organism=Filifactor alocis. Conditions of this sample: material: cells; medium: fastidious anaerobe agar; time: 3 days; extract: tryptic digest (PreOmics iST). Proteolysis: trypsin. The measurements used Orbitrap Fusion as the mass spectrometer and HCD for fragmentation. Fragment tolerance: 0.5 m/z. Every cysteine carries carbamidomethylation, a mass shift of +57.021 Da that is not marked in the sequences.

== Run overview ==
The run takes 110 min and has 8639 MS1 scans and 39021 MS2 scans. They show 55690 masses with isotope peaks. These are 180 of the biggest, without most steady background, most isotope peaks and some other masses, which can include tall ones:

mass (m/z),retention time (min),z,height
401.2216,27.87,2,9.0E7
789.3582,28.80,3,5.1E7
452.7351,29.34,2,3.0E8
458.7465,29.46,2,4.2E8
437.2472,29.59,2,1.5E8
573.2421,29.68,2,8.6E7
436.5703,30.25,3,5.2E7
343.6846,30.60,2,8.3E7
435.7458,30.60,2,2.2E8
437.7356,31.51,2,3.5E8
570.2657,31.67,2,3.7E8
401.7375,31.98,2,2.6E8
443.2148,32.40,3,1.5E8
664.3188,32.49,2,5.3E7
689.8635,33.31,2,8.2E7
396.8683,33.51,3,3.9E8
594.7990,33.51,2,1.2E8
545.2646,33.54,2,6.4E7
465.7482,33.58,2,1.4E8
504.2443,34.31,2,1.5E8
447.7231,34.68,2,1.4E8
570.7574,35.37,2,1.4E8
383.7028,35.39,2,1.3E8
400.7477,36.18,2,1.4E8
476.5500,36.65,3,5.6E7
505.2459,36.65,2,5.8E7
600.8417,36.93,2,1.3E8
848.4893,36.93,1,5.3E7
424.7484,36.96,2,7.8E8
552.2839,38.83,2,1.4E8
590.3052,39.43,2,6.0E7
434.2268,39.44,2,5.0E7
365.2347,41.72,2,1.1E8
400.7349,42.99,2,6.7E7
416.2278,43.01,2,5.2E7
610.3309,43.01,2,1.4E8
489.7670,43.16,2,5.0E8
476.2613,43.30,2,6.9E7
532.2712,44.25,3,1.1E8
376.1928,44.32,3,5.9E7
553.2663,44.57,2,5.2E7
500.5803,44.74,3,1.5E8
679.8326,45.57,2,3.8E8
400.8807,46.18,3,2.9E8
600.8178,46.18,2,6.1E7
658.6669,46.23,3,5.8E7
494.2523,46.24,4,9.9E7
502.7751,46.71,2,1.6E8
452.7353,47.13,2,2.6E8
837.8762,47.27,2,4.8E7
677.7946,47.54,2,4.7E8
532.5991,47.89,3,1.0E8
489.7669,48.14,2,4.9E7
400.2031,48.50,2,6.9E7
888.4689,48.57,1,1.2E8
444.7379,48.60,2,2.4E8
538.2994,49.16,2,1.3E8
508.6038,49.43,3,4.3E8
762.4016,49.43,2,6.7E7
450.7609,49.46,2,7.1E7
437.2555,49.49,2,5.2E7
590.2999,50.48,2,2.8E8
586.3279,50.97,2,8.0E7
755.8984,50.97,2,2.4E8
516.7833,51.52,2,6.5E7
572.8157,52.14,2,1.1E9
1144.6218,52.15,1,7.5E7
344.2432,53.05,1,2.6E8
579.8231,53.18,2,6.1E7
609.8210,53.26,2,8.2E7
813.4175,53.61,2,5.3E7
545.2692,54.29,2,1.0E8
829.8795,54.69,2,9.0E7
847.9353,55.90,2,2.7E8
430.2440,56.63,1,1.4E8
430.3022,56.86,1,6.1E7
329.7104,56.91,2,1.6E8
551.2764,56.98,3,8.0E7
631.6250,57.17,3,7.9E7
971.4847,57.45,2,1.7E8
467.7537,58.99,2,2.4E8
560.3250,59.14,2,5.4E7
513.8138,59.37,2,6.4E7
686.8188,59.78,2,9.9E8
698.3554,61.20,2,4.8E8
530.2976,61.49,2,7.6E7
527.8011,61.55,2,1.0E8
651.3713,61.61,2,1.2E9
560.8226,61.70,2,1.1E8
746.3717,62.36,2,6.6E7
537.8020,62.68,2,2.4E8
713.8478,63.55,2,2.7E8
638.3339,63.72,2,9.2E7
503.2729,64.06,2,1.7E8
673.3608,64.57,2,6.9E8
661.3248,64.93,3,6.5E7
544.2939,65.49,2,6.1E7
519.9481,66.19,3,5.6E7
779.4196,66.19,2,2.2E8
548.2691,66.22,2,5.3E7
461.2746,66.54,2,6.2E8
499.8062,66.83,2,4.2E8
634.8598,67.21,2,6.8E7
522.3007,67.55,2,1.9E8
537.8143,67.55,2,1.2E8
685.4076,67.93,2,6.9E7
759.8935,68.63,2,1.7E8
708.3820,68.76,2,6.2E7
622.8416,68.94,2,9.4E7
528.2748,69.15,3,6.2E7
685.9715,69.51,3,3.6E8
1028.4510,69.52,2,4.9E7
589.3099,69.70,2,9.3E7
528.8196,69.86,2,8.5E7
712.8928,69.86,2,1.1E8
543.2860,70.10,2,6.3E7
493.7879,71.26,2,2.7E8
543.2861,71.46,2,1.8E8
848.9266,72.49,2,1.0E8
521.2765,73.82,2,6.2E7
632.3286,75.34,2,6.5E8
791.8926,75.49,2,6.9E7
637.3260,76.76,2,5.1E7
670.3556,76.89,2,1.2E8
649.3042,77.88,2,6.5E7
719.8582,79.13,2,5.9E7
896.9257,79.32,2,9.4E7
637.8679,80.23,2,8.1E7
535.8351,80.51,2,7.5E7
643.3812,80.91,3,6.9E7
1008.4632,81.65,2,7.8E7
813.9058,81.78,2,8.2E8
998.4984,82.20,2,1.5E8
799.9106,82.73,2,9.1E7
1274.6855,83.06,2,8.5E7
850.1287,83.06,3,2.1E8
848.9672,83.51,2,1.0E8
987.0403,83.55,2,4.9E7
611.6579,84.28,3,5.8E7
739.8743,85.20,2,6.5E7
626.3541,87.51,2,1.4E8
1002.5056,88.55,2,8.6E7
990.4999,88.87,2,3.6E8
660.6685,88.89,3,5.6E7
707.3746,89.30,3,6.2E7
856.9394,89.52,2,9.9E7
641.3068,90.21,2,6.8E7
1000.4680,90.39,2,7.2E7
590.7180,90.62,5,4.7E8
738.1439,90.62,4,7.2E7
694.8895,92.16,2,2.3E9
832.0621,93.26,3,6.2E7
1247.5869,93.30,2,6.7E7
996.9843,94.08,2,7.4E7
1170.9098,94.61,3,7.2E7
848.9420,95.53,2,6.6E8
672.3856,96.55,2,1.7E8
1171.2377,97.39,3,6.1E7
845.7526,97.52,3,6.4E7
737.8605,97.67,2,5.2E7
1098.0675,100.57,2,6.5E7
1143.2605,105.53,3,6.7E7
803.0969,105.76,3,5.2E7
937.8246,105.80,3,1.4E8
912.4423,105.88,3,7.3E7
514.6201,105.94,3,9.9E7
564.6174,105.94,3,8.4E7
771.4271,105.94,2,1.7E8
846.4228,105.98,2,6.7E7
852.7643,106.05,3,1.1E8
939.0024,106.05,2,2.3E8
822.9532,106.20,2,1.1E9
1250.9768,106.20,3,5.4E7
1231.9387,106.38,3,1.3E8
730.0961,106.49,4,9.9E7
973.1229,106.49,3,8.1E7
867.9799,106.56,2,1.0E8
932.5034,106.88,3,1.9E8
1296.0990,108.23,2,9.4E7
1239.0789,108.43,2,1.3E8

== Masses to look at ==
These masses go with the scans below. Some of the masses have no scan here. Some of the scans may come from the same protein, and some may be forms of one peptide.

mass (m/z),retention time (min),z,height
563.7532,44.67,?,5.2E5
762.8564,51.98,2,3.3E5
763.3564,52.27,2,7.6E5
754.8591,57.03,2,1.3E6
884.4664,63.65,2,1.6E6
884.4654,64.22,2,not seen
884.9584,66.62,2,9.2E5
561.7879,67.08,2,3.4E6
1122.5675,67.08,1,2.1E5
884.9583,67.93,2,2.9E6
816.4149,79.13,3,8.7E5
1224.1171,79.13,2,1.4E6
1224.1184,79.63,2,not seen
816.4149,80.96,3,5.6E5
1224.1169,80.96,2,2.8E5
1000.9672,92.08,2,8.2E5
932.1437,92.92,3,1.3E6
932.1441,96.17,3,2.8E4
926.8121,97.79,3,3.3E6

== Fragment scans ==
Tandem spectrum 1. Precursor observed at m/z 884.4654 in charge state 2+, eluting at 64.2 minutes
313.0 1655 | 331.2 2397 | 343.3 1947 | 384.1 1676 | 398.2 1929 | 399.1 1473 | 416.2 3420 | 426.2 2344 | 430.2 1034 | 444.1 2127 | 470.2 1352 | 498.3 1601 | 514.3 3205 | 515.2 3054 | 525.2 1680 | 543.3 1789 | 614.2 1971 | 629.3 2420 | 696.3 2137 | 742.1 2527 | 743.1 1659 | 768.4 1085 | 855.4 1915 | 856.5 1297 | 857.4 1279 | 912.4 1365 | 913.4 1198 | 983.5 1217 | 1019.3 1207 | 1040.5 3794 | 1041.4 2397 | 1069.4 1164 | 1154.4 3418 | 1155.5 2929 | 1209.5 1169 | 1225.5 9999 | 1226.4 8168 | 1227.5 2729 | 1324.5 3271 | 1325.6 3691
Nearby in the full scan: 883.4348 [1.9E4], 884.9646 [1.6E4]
Matched peaks: 313.0 (b4-H2O), 331.2 (b4), 343.3 (y3), 416.2 (a5), 426.2 (b5-H2O), 444.1 (b5), 514.3 (y5), 525.2 (b6-H2O), 543.3 (b6), 614.2 (b7), 629.3 (y6), 742.1 (y7), 855.4 (y8), 856.5 (y8 iso1), 983.5 (y9), 1040.5 (y10), 1041.4 (y10 iso1), 1154.4 (y11), 1155.5 (y11 iso1), 1225.5 (y12), 1226.4 (y12 iso1), 1324.5 (y13)
Ranking:
1. AGSDLVANGQIIDGNPVK	99%

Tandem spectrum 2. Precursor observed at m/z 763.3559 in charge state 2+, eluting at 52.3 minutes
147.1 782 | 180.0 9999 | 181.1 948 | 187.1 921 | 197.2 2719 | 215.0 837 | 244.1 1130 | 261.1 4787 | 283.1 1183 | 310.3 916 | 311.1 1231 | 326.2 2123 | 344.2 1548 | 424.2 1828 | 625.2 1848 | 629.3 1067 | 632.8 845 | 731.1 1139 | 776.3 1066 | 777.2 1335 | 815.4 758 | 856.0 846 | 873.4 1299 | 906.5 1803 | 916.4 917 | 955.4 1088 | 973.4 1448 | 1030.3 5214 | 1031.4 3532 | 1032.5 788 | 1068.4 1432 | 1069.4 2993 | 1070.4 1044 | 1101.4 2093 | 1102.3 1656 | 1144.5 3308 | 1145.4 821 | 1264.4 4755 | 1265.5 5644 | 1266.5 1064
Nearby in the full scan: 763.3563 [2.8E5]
Matched peaks: 147.1 (y1), 261.1 (b2), 424.2 (b3), 629.3 (y5), 632.8 (y12 2+), 815.4 (y7), 916.4 (y8), 955.4 (y9-H2O), 973.4 (y9), 1030.3 (y10), 1031.4 (y10 iso1), 1101.4 (y11), 1102.3 (y11 iso1), 1264.4 (y12)
Ranking:
1. IM[+15.9949]YAGGTGEGYVYK picked at isotope +1	99%

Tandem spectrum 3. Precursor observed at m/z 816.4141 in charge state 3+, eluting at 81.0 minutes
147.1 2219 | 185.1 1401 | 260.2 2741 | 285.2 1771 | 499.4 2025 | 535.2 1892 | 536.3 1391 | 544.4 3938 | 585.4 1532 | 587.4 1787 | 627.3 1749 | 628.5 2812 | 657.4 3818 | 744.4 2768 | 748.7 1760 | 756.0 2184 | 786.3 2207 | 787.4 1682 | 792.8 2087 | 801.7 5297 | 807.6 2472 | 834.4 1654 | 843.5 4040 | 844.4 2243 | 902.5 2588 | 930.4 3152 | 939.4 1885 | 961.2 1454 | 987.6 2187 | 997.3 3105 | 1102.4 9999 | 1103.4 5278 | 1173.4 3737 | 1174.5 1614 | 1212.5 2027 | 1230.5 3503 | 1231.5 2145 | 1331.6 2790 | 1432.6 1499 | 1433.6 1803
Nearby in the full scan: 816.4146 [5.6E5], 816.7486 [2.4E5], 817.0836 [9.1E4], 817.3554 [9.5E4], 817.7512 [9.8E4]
Matched peaks: 147.1 (y1), 260.2 (y2), 544.4 (y5), 587.4 (y12 2+), 627.3 (b6-H2O), 657.4 (y6), 744.4 (b7), 786.3 (y7), 843.5 (y8), 844.4 (y8 iso1), 930.4 (y9), 987.6 (y10), 1102.4 (y11), 1103.4 (y11 iso1), 1173.4 (y12), 1230.5 (y13), 1231.5 (y13 iso1), 1331.6 (y14), 1432.6 (y15)
Ranking:
1. VSNNETVGTITTGADGSGEIGNLLK	99%

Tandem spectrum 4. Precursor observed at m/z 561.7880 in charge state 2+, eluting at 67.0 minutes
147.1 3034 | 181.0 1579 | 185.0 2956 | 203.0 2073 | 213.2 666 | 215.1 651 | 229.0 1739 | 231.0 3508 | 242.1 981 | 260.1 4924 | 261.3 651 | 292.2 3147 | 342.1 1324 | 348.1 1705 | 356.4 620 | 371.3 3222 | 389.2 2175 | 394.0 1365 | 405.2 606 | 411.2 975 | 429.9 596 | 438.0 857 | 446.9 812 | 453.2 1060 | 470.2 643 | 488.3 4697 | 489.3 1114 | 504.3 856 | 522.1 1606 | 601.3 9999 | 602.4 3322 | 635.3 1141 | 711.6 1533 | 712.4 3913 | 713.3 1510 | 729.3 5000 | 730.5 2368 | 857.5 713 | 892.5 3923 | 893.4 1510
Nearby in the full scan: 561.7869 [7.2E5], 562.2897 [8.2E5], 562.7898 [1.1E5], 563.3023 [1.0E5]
Matched peaks: 147.1 (y1), 203.0 (a2), 213.2 (b2-H2O), 231.0 (b2), 242.1 (y2-H2O), 260.1 (y2), 356.4 (y6-H2O 2+), 389.2 (y3), 394.0 (b3), 446.9 (y7 2+), 470.2 (y4-H2O), 488.3 (y4), 489.3 (y4 iso1), 504.3 (y8 2+), 522.1 (b4), 601.3 (y5), 602.4 (y5 iso1), 635.3 (b5), 712.4 (y6-NH3), 713.3 (y6-NH3 iso1), 729.3 (y6), 730.5 (y6 iso1), 892.5 (y7), 893.4 (y7 iso1)
Ranking:
1. DDYQLVEIK	99%

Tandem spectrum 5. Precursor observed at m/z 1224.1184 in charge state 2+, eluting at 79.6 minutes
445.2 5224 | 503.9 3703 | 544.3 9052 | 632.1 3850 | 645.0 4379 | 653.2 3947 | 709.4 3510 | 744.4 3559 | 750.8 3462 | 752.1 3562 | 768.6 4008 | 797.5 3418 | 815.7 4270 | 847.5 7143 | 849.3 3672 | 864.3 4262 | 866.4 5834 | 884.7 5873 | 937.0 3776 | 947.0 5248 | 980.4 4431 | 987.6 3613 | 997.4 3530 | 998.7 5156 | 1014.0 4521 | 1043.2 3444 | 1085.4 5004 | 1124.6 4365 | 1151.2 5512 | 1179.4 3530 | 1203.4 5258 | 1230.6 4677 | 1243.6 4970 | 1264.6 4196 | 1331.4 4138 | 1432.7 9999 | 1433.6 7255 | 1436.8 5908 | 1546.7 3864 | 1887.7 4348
The same neutral mass as scan 3, at another charge. The peaks in common include scan 3's b7, y10, y13, y14 and y15.
Matched peaks: 544.3 (y5 or b5), 744.4 (b7), 987.6 (y10), 997.4 (b10-H2O), 1230.6 (y13), 1331.4 (y14), 1432.7 (y15), 1433.6 (y15 iso1)
Ranking:
1. VSNNETVGTITTGADGSGEIGNLLK	90%

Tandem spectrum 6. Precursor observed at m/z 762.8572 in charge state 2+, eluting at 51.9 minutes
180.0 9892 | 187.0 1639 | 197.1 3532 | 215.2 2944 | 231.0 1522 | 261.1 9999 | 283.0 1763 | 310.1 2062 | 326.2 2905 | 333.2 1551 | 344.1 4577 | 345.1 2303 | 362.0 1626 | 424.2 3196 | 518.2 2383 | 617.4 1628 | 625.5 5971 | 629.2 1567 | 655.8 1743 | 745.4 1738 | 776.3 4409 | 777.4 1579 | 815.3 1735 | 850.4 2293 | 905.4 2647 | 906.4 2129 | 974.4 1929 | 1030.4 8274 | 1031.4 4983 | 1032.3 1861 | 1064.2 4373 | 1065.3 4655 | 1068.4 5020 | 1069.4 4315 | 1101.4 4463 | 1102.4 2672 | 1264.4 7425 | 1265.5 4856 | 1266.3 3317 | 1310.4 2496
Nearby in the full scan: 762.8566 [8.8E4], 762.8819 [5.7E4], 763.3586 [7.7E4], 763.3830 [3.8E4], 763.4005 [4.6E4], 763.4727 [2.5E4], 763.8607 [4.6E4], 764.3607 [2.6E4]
Matched peaks: 261.1 (b2), 310.1 (y2), 424.2 (b3), 629.2 (y5), 815.3 (y7), 1030.4 (y10), 1031.4 (y10 iso1), 1101.4 (y11), 1102.4 (y11 iso1), 1264.4 (y12), 1265.5 (y12 iso1)
Ranking:
1. IM[+15.9949]YAGGTGEGYVYK	90%

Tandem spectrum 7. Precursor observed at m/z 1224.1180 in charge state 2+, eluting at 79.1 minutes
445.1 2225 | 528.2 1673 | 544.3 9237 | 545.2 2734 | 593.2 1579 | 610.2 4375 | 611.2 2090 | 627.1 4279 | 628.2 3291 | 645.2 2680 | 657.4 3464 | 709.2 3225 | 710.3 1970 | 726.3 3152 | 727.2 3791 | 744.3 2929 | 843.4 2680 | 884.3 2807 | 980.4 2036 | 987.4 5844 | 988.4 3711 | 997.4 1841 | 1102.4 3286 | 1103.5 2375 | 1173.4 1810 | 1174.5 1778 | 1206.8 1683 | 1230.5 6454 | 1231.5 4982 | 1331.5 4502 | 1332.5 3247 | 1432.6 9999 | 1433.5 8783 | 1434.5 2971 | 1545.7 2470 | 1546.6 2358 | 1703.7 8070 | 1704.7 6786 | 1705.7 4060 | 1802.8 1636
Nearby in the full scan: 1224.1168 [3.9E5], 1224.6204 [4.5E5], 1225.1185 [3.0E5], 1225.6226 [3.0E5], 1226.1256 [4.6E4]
The same precursor as scan 5. Recurring here: that scan's b7, y10, y13, y14 and y15.
Matched peaks: 544.3 (y5 or b5), 627.1 (b6-H2O), 645.2 (b6), 657.4 (y6), 726.3 (b7-H2O), 727.2 (b7-NH3), 744.3 (b7), 843.4 (y8), 884.3 (b9-H2O), 987.4 (y10), 988.4 (y10 iso1), 997.4 (b10-H2O), 1102.4 (y11), 1103.5 (y11 iso1), 1173.4 (y12), 1230.5 (y13), 1231.5 (y13 iso1), 1331.5 (y14), 1332.5 (y14 iso1), 1432.6 (y15), 1433.5 (y15 iso1), 1545.7 (y16), 1546.6 (y16 iso1), 1703.7 (y18), 1704.7 (y18 iso1), 1802.8 (y19)
Ranking:
1. VSNNETVGTITTGADGSGEIGNLLK	99%

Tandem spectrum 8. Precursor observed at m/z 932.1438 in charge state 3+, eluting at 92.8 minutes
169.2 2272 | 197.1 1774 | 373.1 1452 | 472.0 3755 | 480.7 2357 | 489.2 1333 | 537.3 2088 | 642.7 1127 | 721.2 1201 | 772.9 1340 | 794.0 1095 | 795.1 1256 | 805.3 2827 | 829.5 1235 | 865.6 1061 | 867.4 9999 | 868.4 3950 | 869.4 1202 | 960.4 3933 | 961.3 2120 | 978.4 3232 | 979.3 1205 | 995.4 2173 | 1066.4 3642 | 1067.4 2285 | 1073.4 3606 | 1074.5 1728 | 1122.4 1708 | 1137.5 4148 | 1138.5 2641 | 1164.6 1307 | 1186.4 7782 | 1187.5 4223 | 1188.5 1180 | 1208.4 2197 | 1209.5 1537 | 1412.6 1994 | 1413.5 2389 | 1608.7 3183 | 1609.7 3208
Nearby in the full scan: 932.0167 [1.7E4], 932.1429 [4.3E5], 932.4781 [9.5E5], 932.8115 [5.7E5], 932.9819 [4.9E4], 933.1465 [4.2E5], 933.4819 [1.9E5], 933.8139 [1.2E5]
Matched peaks: 480.7 (b9 2+), 537.3 (b10 2+), 642.7 (b12 2+), 794.0 (b15 2+), 805.3 (y15 2+), 829.5 (b16 2+), 867.4 (y7), 868.4 (y7 iso1), 960.4 (b9), 961.3 (b9 iso1), 978.4 (y8-NH3), 979.3 (y8-NH3 iso1), 995.4 (y8), 1066.4 (y9), 1067.4 (y9 iso1), 1073.4 (b10), 1074.5 (b10 iso1), 1137.5 (y10), 1138.5 (y10 iso1), 1186.4 (b11), 1187.5 (b11 iso1), 1208.4 (y11), 1209.5 (y11 iso1), 1412.6 (y13), 1608.7 (y15), 1609.7 (y15 iso1)
Ranking:
1. VHTGDTTTM[+15.9949]ILPVGFAAAQPFTFEVK	90%

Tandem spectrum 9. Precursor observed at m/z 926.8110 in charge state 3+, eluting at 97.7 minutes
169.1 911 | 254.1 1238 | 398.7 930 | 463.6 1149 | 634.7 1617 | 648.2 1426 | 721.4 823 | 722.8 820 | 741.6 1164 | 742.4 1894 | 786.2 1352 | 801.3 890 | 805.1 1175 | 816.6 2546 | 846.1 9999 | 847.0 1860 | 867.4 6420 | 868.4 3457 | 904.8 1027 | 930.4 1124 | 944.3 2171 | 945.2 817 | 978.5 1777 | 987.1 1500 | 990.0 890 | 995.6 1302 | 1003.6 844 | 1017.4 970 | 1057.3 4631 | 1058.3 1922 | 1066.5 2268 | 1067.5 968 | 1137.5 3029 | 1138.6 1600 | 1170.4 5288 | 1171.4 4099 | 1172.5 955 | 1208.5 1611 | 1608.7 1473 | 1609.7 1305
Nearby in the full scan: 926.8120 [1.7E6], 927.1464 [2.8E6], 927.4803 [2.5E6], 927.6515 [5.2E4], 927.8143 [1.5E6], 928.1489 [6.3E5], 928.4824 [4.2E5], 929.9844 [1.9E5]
Compared with scan 8, this peptide measures about 16.00 Da lighter. Recurring here: that scan's y7, y8, y9, y10, y11, y15 and y15 2+. Moved by the same mass, divided by the ion's charge: scan 8's b9 to 944.3, b10 to 1057.3, b11 to 1170.4, b12 2+ to 634.7, b15 2+ to 786.2.
Matched peaks: 634.7 (b12 2+), 786.2 (b15 2+), 805.1 (y15 2+), 867.4 (y7), 868.4 (y7 iso1), 944.3 (b9), 945.2 (b9 iso1), 978.5 (y8-NH3), 995.6 (y8), 1057.3 (b10), 1058.3 (b10 iso1), 1066.5 (y9), 1067.5 (y9 iso1), 1137.5 (y10), 1138.6 (y10 iso1), 1170.4 (b11), 1171.4 (b11 iso1), 1208.5 (y11), 1608.7 (y15), 1609.7 (y15 iso1)
Ranking:
1. VHTGDTTTMILPVGFAAAQPFTFEVK	90%

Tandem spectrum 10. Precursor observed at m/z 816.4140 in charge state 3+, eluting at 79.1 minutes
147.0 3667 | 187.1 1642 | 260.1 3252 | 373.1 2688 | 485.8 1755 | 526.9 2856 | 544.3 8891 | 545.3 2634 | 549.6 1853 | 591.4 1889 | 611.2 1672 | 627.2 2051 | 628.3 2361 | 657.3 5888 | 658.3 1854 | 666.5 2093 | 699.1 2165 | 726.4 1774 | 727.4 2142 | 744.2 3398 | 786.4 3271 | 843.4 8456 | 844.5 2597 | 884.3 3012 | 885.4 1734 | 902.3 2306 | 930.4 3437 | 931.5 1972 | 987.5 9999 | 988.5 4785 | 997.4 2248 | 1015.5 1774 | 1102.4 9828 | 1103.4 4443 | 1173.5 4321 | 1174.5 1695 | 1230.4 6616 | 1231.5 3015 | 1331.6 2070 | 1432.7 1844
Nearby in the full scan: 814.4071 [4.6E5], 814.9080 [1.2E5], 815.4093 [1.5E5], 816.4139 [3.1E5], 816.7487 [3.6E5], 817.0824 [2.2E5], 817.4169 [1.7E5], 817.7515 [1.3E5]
The same precursor as scan 3, but 2 min earlier. Recurring here: that scan's y8, y9, y10, y11, y12, y13, y14 and y15.
Matched peaks: 147.0 (y1), 187.1 (b2 or y3 2+), 260.1 (y2), 373.1 (y3), 544.3 (y5), 545.3 (y5 iso1), 627.2 (b6-H2O), 657.3 (y6), 658.3 (y6 iso1), 666.5 (y14 2+), 744.2 (b7), 786.4 (y7), 843.4 (y8), 844.5 (y8 iso1), 884.3 (b9-H2O), 885.4 (b9-H2O iso1), 902.3 (b9), 930.4 (y9), 931.5 (y9 iso1), 987.5 (y10), 988.5 (y10 iso1), 997.4 (b10-H2O), 1015.5 (b10), 1102.4 (y11), 1103.4 (y11 iso1), 1173.5 (y12), 1230.4 (y13), 1231.5 (y13 iso1), 1331.6 (y14), 1432.7 (y15)
Ranking:
1. VSNNETVGTITTGADGSGEIGNLLK	99%

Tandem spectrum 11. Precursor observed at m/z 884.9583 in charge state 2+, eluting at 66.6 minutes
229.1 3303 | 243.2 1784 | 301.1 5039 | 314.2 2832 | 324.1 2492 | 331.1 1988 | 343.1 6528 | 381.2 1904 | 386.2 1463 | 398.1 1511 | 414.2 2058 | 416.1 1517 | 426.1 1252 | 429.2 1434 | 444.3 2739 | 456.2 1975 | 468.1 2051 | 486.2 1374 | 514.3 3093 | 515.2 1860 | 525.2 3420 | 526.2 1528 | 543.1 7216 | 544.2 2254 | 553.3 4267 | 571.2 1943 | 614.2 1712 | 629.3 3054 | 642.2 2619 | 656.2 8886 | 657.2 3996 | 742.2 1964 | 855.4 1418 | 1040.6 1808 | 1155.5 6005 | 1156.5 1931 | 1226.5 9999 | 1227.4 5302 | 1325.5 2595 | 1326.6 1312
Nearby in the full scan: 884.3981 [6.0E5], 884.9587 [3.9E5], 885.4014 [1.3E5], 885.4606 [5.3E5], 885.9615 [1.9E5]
Against scan 1, this peptide measures about 0.99 Da heavier. Recurring here: that scan's b6, b7, y3, y5, y6, y7, y8 and y10.
Matched peaks: 331.1 (b4), 343.1 (y3), 416.1 (a5), 426.1 (b5-H2O), 444.3 (b5), 514.3 (y5), 525.2 (b6-H2O), 526.2 (b6-H2O iso1), 543.1 (b6), 544.2 (b6 iso1), 614.2 (b7), 629.3 (y6), 742.2 (y7), 855.4 (y8), 1040.6 (y10), 1155.5 (y11), 1156.5 (y11 iso1), 1226.5 (y12), 1227.4 (y12 iso1), 1325.5 (y13), 1326.6 (y13 iso1)
Ranking:
1. AGSDLVAN[+0.9840]GQIIDGNPVK	98%

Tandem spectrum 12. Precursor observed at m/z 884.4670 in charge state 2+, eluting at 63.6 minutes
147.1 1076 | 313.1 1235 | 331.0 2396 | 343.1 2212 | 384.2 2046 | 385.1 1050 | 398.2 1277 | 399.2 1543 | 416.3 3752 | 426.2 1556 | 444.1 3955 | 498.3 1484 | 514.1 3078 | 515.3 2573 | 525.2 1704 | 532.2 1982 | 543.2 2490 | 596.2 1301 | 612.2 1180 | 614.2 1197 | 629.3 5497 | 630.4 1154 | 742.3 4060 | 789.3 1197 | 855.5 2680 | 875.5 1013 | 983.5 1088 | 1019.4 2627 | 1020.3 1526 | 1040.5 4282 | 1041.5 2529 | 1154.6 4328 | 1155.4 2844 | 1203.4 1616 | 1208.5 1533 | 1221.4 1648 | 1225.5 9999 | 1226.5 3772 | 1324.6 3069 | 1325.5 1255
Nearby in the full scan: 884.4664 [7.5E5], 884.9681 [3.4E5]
The same precursor as scan 1. The peaks in common include that scan's y6, y7, y8, y9, y10, y11, y12 and y13.
Matched peaks: 147.1 (y1), 313.1 (b4-H2O), 331.0 (b4), 343.1 (y3), 426.2 (b5-H2O), 444.1 (b5), 514.1 (y5), 525.2 (b6-H2O), 543.2 (b6), 596.2 (b7-H2O), 612.2 (y6-NH3), 614.2 (b7), 629.3 (y6), 630.4 (y6 iso1), 742.3 (y7), 855.5 (y8), 875.5 (p-H2O 2+), 983.5 (y9), 1040.5 (y10), 1041.5 (y10 iso1), 1154.6 (y11), 1155.4 (y11 iso1), 1208.5 (y12-NH3), 1225.5 (y12), 1226.5 (y12 iso1), 1324.6 (y13), 1325.5 (y13 iso1)
Ranking:
1. AGSDLVANGQIIDGNPVK	99%

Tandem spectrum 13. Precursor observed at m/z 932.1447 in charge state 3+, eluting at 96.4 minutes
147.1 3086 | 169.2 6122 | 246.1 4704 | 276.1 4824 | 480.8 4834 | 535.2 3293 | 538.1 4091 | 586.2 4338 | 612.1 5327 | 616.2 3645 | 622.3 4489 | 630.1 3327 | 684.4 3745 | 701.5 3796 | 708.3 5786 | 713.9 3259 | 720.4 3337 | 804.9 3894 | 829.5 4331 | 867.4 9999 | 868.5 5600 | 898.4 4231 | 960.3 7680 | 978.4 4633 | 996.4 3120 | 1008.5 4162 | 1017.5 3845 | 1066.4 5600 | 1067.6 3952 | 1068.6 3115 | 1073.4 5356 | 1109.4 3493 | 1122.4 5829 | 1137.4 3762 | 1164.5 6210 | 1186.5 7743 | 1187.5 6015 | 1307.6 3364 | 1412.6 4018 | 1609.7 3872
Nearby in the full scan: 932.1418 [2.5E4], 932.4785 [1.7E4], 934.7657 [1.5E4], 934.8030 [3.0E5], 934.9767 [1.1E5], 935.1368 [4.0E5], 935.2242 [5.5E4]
Same precursor as scan 8, but 4 min later. Recurring here: that scan's b9 2+, b10, b11, b16 2+, y7, y9, y13 and y15 2+.
Matched peaks: 147.1 (y1), 246.1 (y2), 480.8 (b9 2+), 720.4 (b14 2+), 804.9 (y15 2+), 829.5 (b16 2+), 867.4 (y7), 868.5 (y7 iso1), 960.3 (b9), 1066.4 (y9), 1067.6 (y9 iso1), 1073.4 (b10), 1137.4 (y10 or b22 2+), 1186.5 (b11), 1187.5 (b11 iso1), 1412.6 (y13)
Ranking:
1. VHTGDTTTM[+15.9949]ILPVGFAAAQPFTFEVK	90%

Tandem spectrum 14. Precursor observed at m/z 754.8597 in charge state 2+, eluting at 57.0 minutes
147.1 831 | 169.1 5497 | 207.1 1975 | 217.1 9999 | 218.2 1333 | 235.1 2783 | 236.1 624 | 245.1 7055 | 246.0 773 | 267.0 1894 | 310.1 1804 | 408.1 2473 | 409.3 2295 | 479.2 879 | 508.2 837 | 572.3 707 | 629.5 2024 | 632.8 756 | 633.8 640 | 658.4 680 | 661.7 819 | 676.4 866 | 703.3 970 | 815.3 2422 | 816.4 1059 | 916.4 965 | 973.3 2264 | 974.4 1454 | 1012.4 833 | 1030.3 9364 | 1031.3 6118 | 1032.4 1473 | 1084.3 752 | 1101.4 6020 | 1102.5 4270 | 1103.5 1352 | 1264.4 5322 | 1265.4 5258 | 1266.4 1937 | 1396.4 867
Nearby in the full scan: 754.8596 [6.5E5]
Relative to scan 6, the neutral mass is about 16.00 Da lighter. Recurring here: scan 6's y2, y5, y7, y10, y11 and y12. Moved by the same mass: that scan's b2 to 245.1, b3 to 408.1.
Matched peaks: 147.1 (y1), 217.1 (a2), 245.1 (b2), 310.1 (y2), 408.1 (b3), 479.2 (b4), 508.2 (a5), 572.3 (y4), 629.5 (y5), 632.8 (y12 2+), 676.4 (b7-H2O), 815.3 (y7), 816.4 (y7 iso1), 916.4 (y8), 973.3 (y9), 974.4 (y9 iso1), 1012.4 (y10-H2O), 1030.3 (y10), 1031.3 (y10 iso1), 1084.3 (y11-NH3), 1101.4 (y11), 1102.5 (y11 iso1), 1264.4 (y12), 1265.4 (y12 iso1)
Ranking:
1. IMYAGGTGEGYVYK	99%

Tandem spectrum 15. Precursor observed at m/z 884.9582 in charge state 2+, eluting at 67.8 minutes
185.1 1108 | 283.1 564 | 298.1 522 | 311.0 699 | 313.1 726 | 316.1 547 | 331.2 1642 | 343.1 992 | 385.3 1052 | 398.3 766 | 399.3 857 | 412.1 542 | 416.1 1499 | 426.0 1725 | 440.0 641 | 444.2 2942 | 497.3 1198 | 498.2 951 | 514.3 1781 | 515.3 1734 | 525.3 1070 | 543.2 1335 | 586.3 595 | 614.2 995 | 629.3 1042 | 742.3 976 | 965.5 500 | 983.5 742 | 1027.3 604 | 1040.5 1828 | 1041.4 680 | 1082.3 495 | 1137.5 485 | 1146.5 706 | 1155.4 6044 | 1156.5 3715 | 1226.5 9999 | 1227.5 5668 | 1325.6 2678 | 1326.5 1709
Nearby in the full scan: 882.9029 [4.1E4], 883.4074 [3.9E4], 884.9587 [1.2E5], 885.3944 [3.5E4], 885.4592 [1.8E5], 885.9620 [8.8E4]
The same precursor as scan 11. Recurring here: that scan's y3, y5, y6, y7, y10, y11, y12 and y13.
Matched peaks: 313.1 (b4-H2O), 331.2 (b4), 343.1 (y3), 416.1 (a5), 426.0 (b5-H2O), 440.0 (y4-NH3), 444.2 (b5), 497.3 (y5-NH3), 514.3 (y5), 525.3 (b6-H2O), 543.2 (b6), 586.3 (a7), 614.2 (b7), 629.3 (y6), 742.3 (y7), 965.5 (y9-H2O), 983.5 (y9), 1027.3 (b11), 1040.5 (y10), 1041.4 (y10 iso1), 1137.5 (y11-H2O), 1155.4 (y11), 1156.5 (y11 iso1), 1226.5 (y12), 1227.5 (y12 iso1), 1325.6 (y13), 1326.5 (y13 iso1)
Ranking:
1. AGSDLVAN[+0.9840]GQIIDGNPVK	98%

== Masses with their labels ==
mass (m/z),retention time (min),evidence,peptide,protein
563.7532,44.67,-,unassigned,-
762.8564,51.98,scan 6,IM[+15.9949]YAGGTGEGYVYK,LPXTG-motif cell wall anchor domain protein (D6GT98)
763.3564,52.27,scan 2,IM[+15.9949]YAGGTGEGYVYK picked at isotope +1,LPXTG-motif cell wall anchor domain protein (D6GT98)
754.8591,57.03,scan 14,IMYAGGTGEGYVYK,LPXTG-motif cell wall anchor domain protein (D6GT98)
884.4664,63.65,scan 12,AGSDLVANGQIIDGNPVK,LPXTG-motif cell wall anchor domain protein (D6GT98)
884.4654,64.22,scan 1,AGSDLVANGQIIDGNPVK,LPXTG-motif cell wall anchor domain protein (D6GT98)
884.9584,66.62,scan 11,AGSDLVAN[+0.9840]GQIIDGNPVK,LPXTG-motif cell wall anchor domain protein (D6GT98)
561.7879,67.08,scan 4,DDYQLVEIK,LPXTG-motif cell wall anchor domain protein (D6GT98)
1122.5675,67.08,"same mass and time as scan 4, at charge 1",DDYQLVEIK,LPXTG-motif cell wall anchor domain protein (D6GT98)
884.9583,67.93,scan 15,AGSDLVAN[+0.9840]GQIIDGNPVK,LPXTG-motif cell wall anchor domain protein (D6GT98)
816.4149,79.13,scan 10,VSNNETVGTITTGADGSGEIGNLLK,LPXTG-motif cell wall anchor domain protein (D6GT98)
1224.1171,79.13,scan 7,VSNNETVGTITTGADGSGEIGNLLK,LPXTG-motif cell wall anchor domain protein (D6GT98)
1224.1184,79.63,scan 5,VSNNETVGTITTGADGSGEIGNLLK,LPXTG-motif cell wall anchor domain protein (D6GT98)
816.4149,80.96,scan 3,VSNNETVGTITTGADGSGEIGNLLK,LPXTG-motif cell wall anchor domain protein (D6GT98)
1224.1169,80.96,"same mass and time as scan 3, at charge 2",VSNNETVGTITTGADGSGEIGNLLK,LPXTG-motif cell wall anchor domain protein (D6GT98)
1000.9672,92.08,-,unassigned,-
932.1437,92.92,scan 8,VHTGDTTTM[+15.9949]ILPVGFAAAQPFTFEVK,LPXTG-motif cell wall anchor domain protein (D6GT98)
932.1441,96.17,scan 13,VHTGDTTTM[+15.9949]ILPVGFAAAQPFTFEVK,LPXTG-motif cell wall anchor domain protein (D6GT98)
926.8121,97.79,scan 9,VHTGDTTTMILPVGFAAAQPFTFEVK,LPXTG-motif cell wall anchor domain protein (D6GT98)

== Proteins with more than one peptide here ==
- Scans 1, 2, 3, 4, 5, 6, 7, 8, 9, 10, 11, 12, 13, 14 and 15: 5 peptides of LPXTG-motif cell wall anchor domain protein (HMPREF0389_01336, D6GT98). These scans cover residues 79-122, 327-340 and 364-397 of its 774 residues.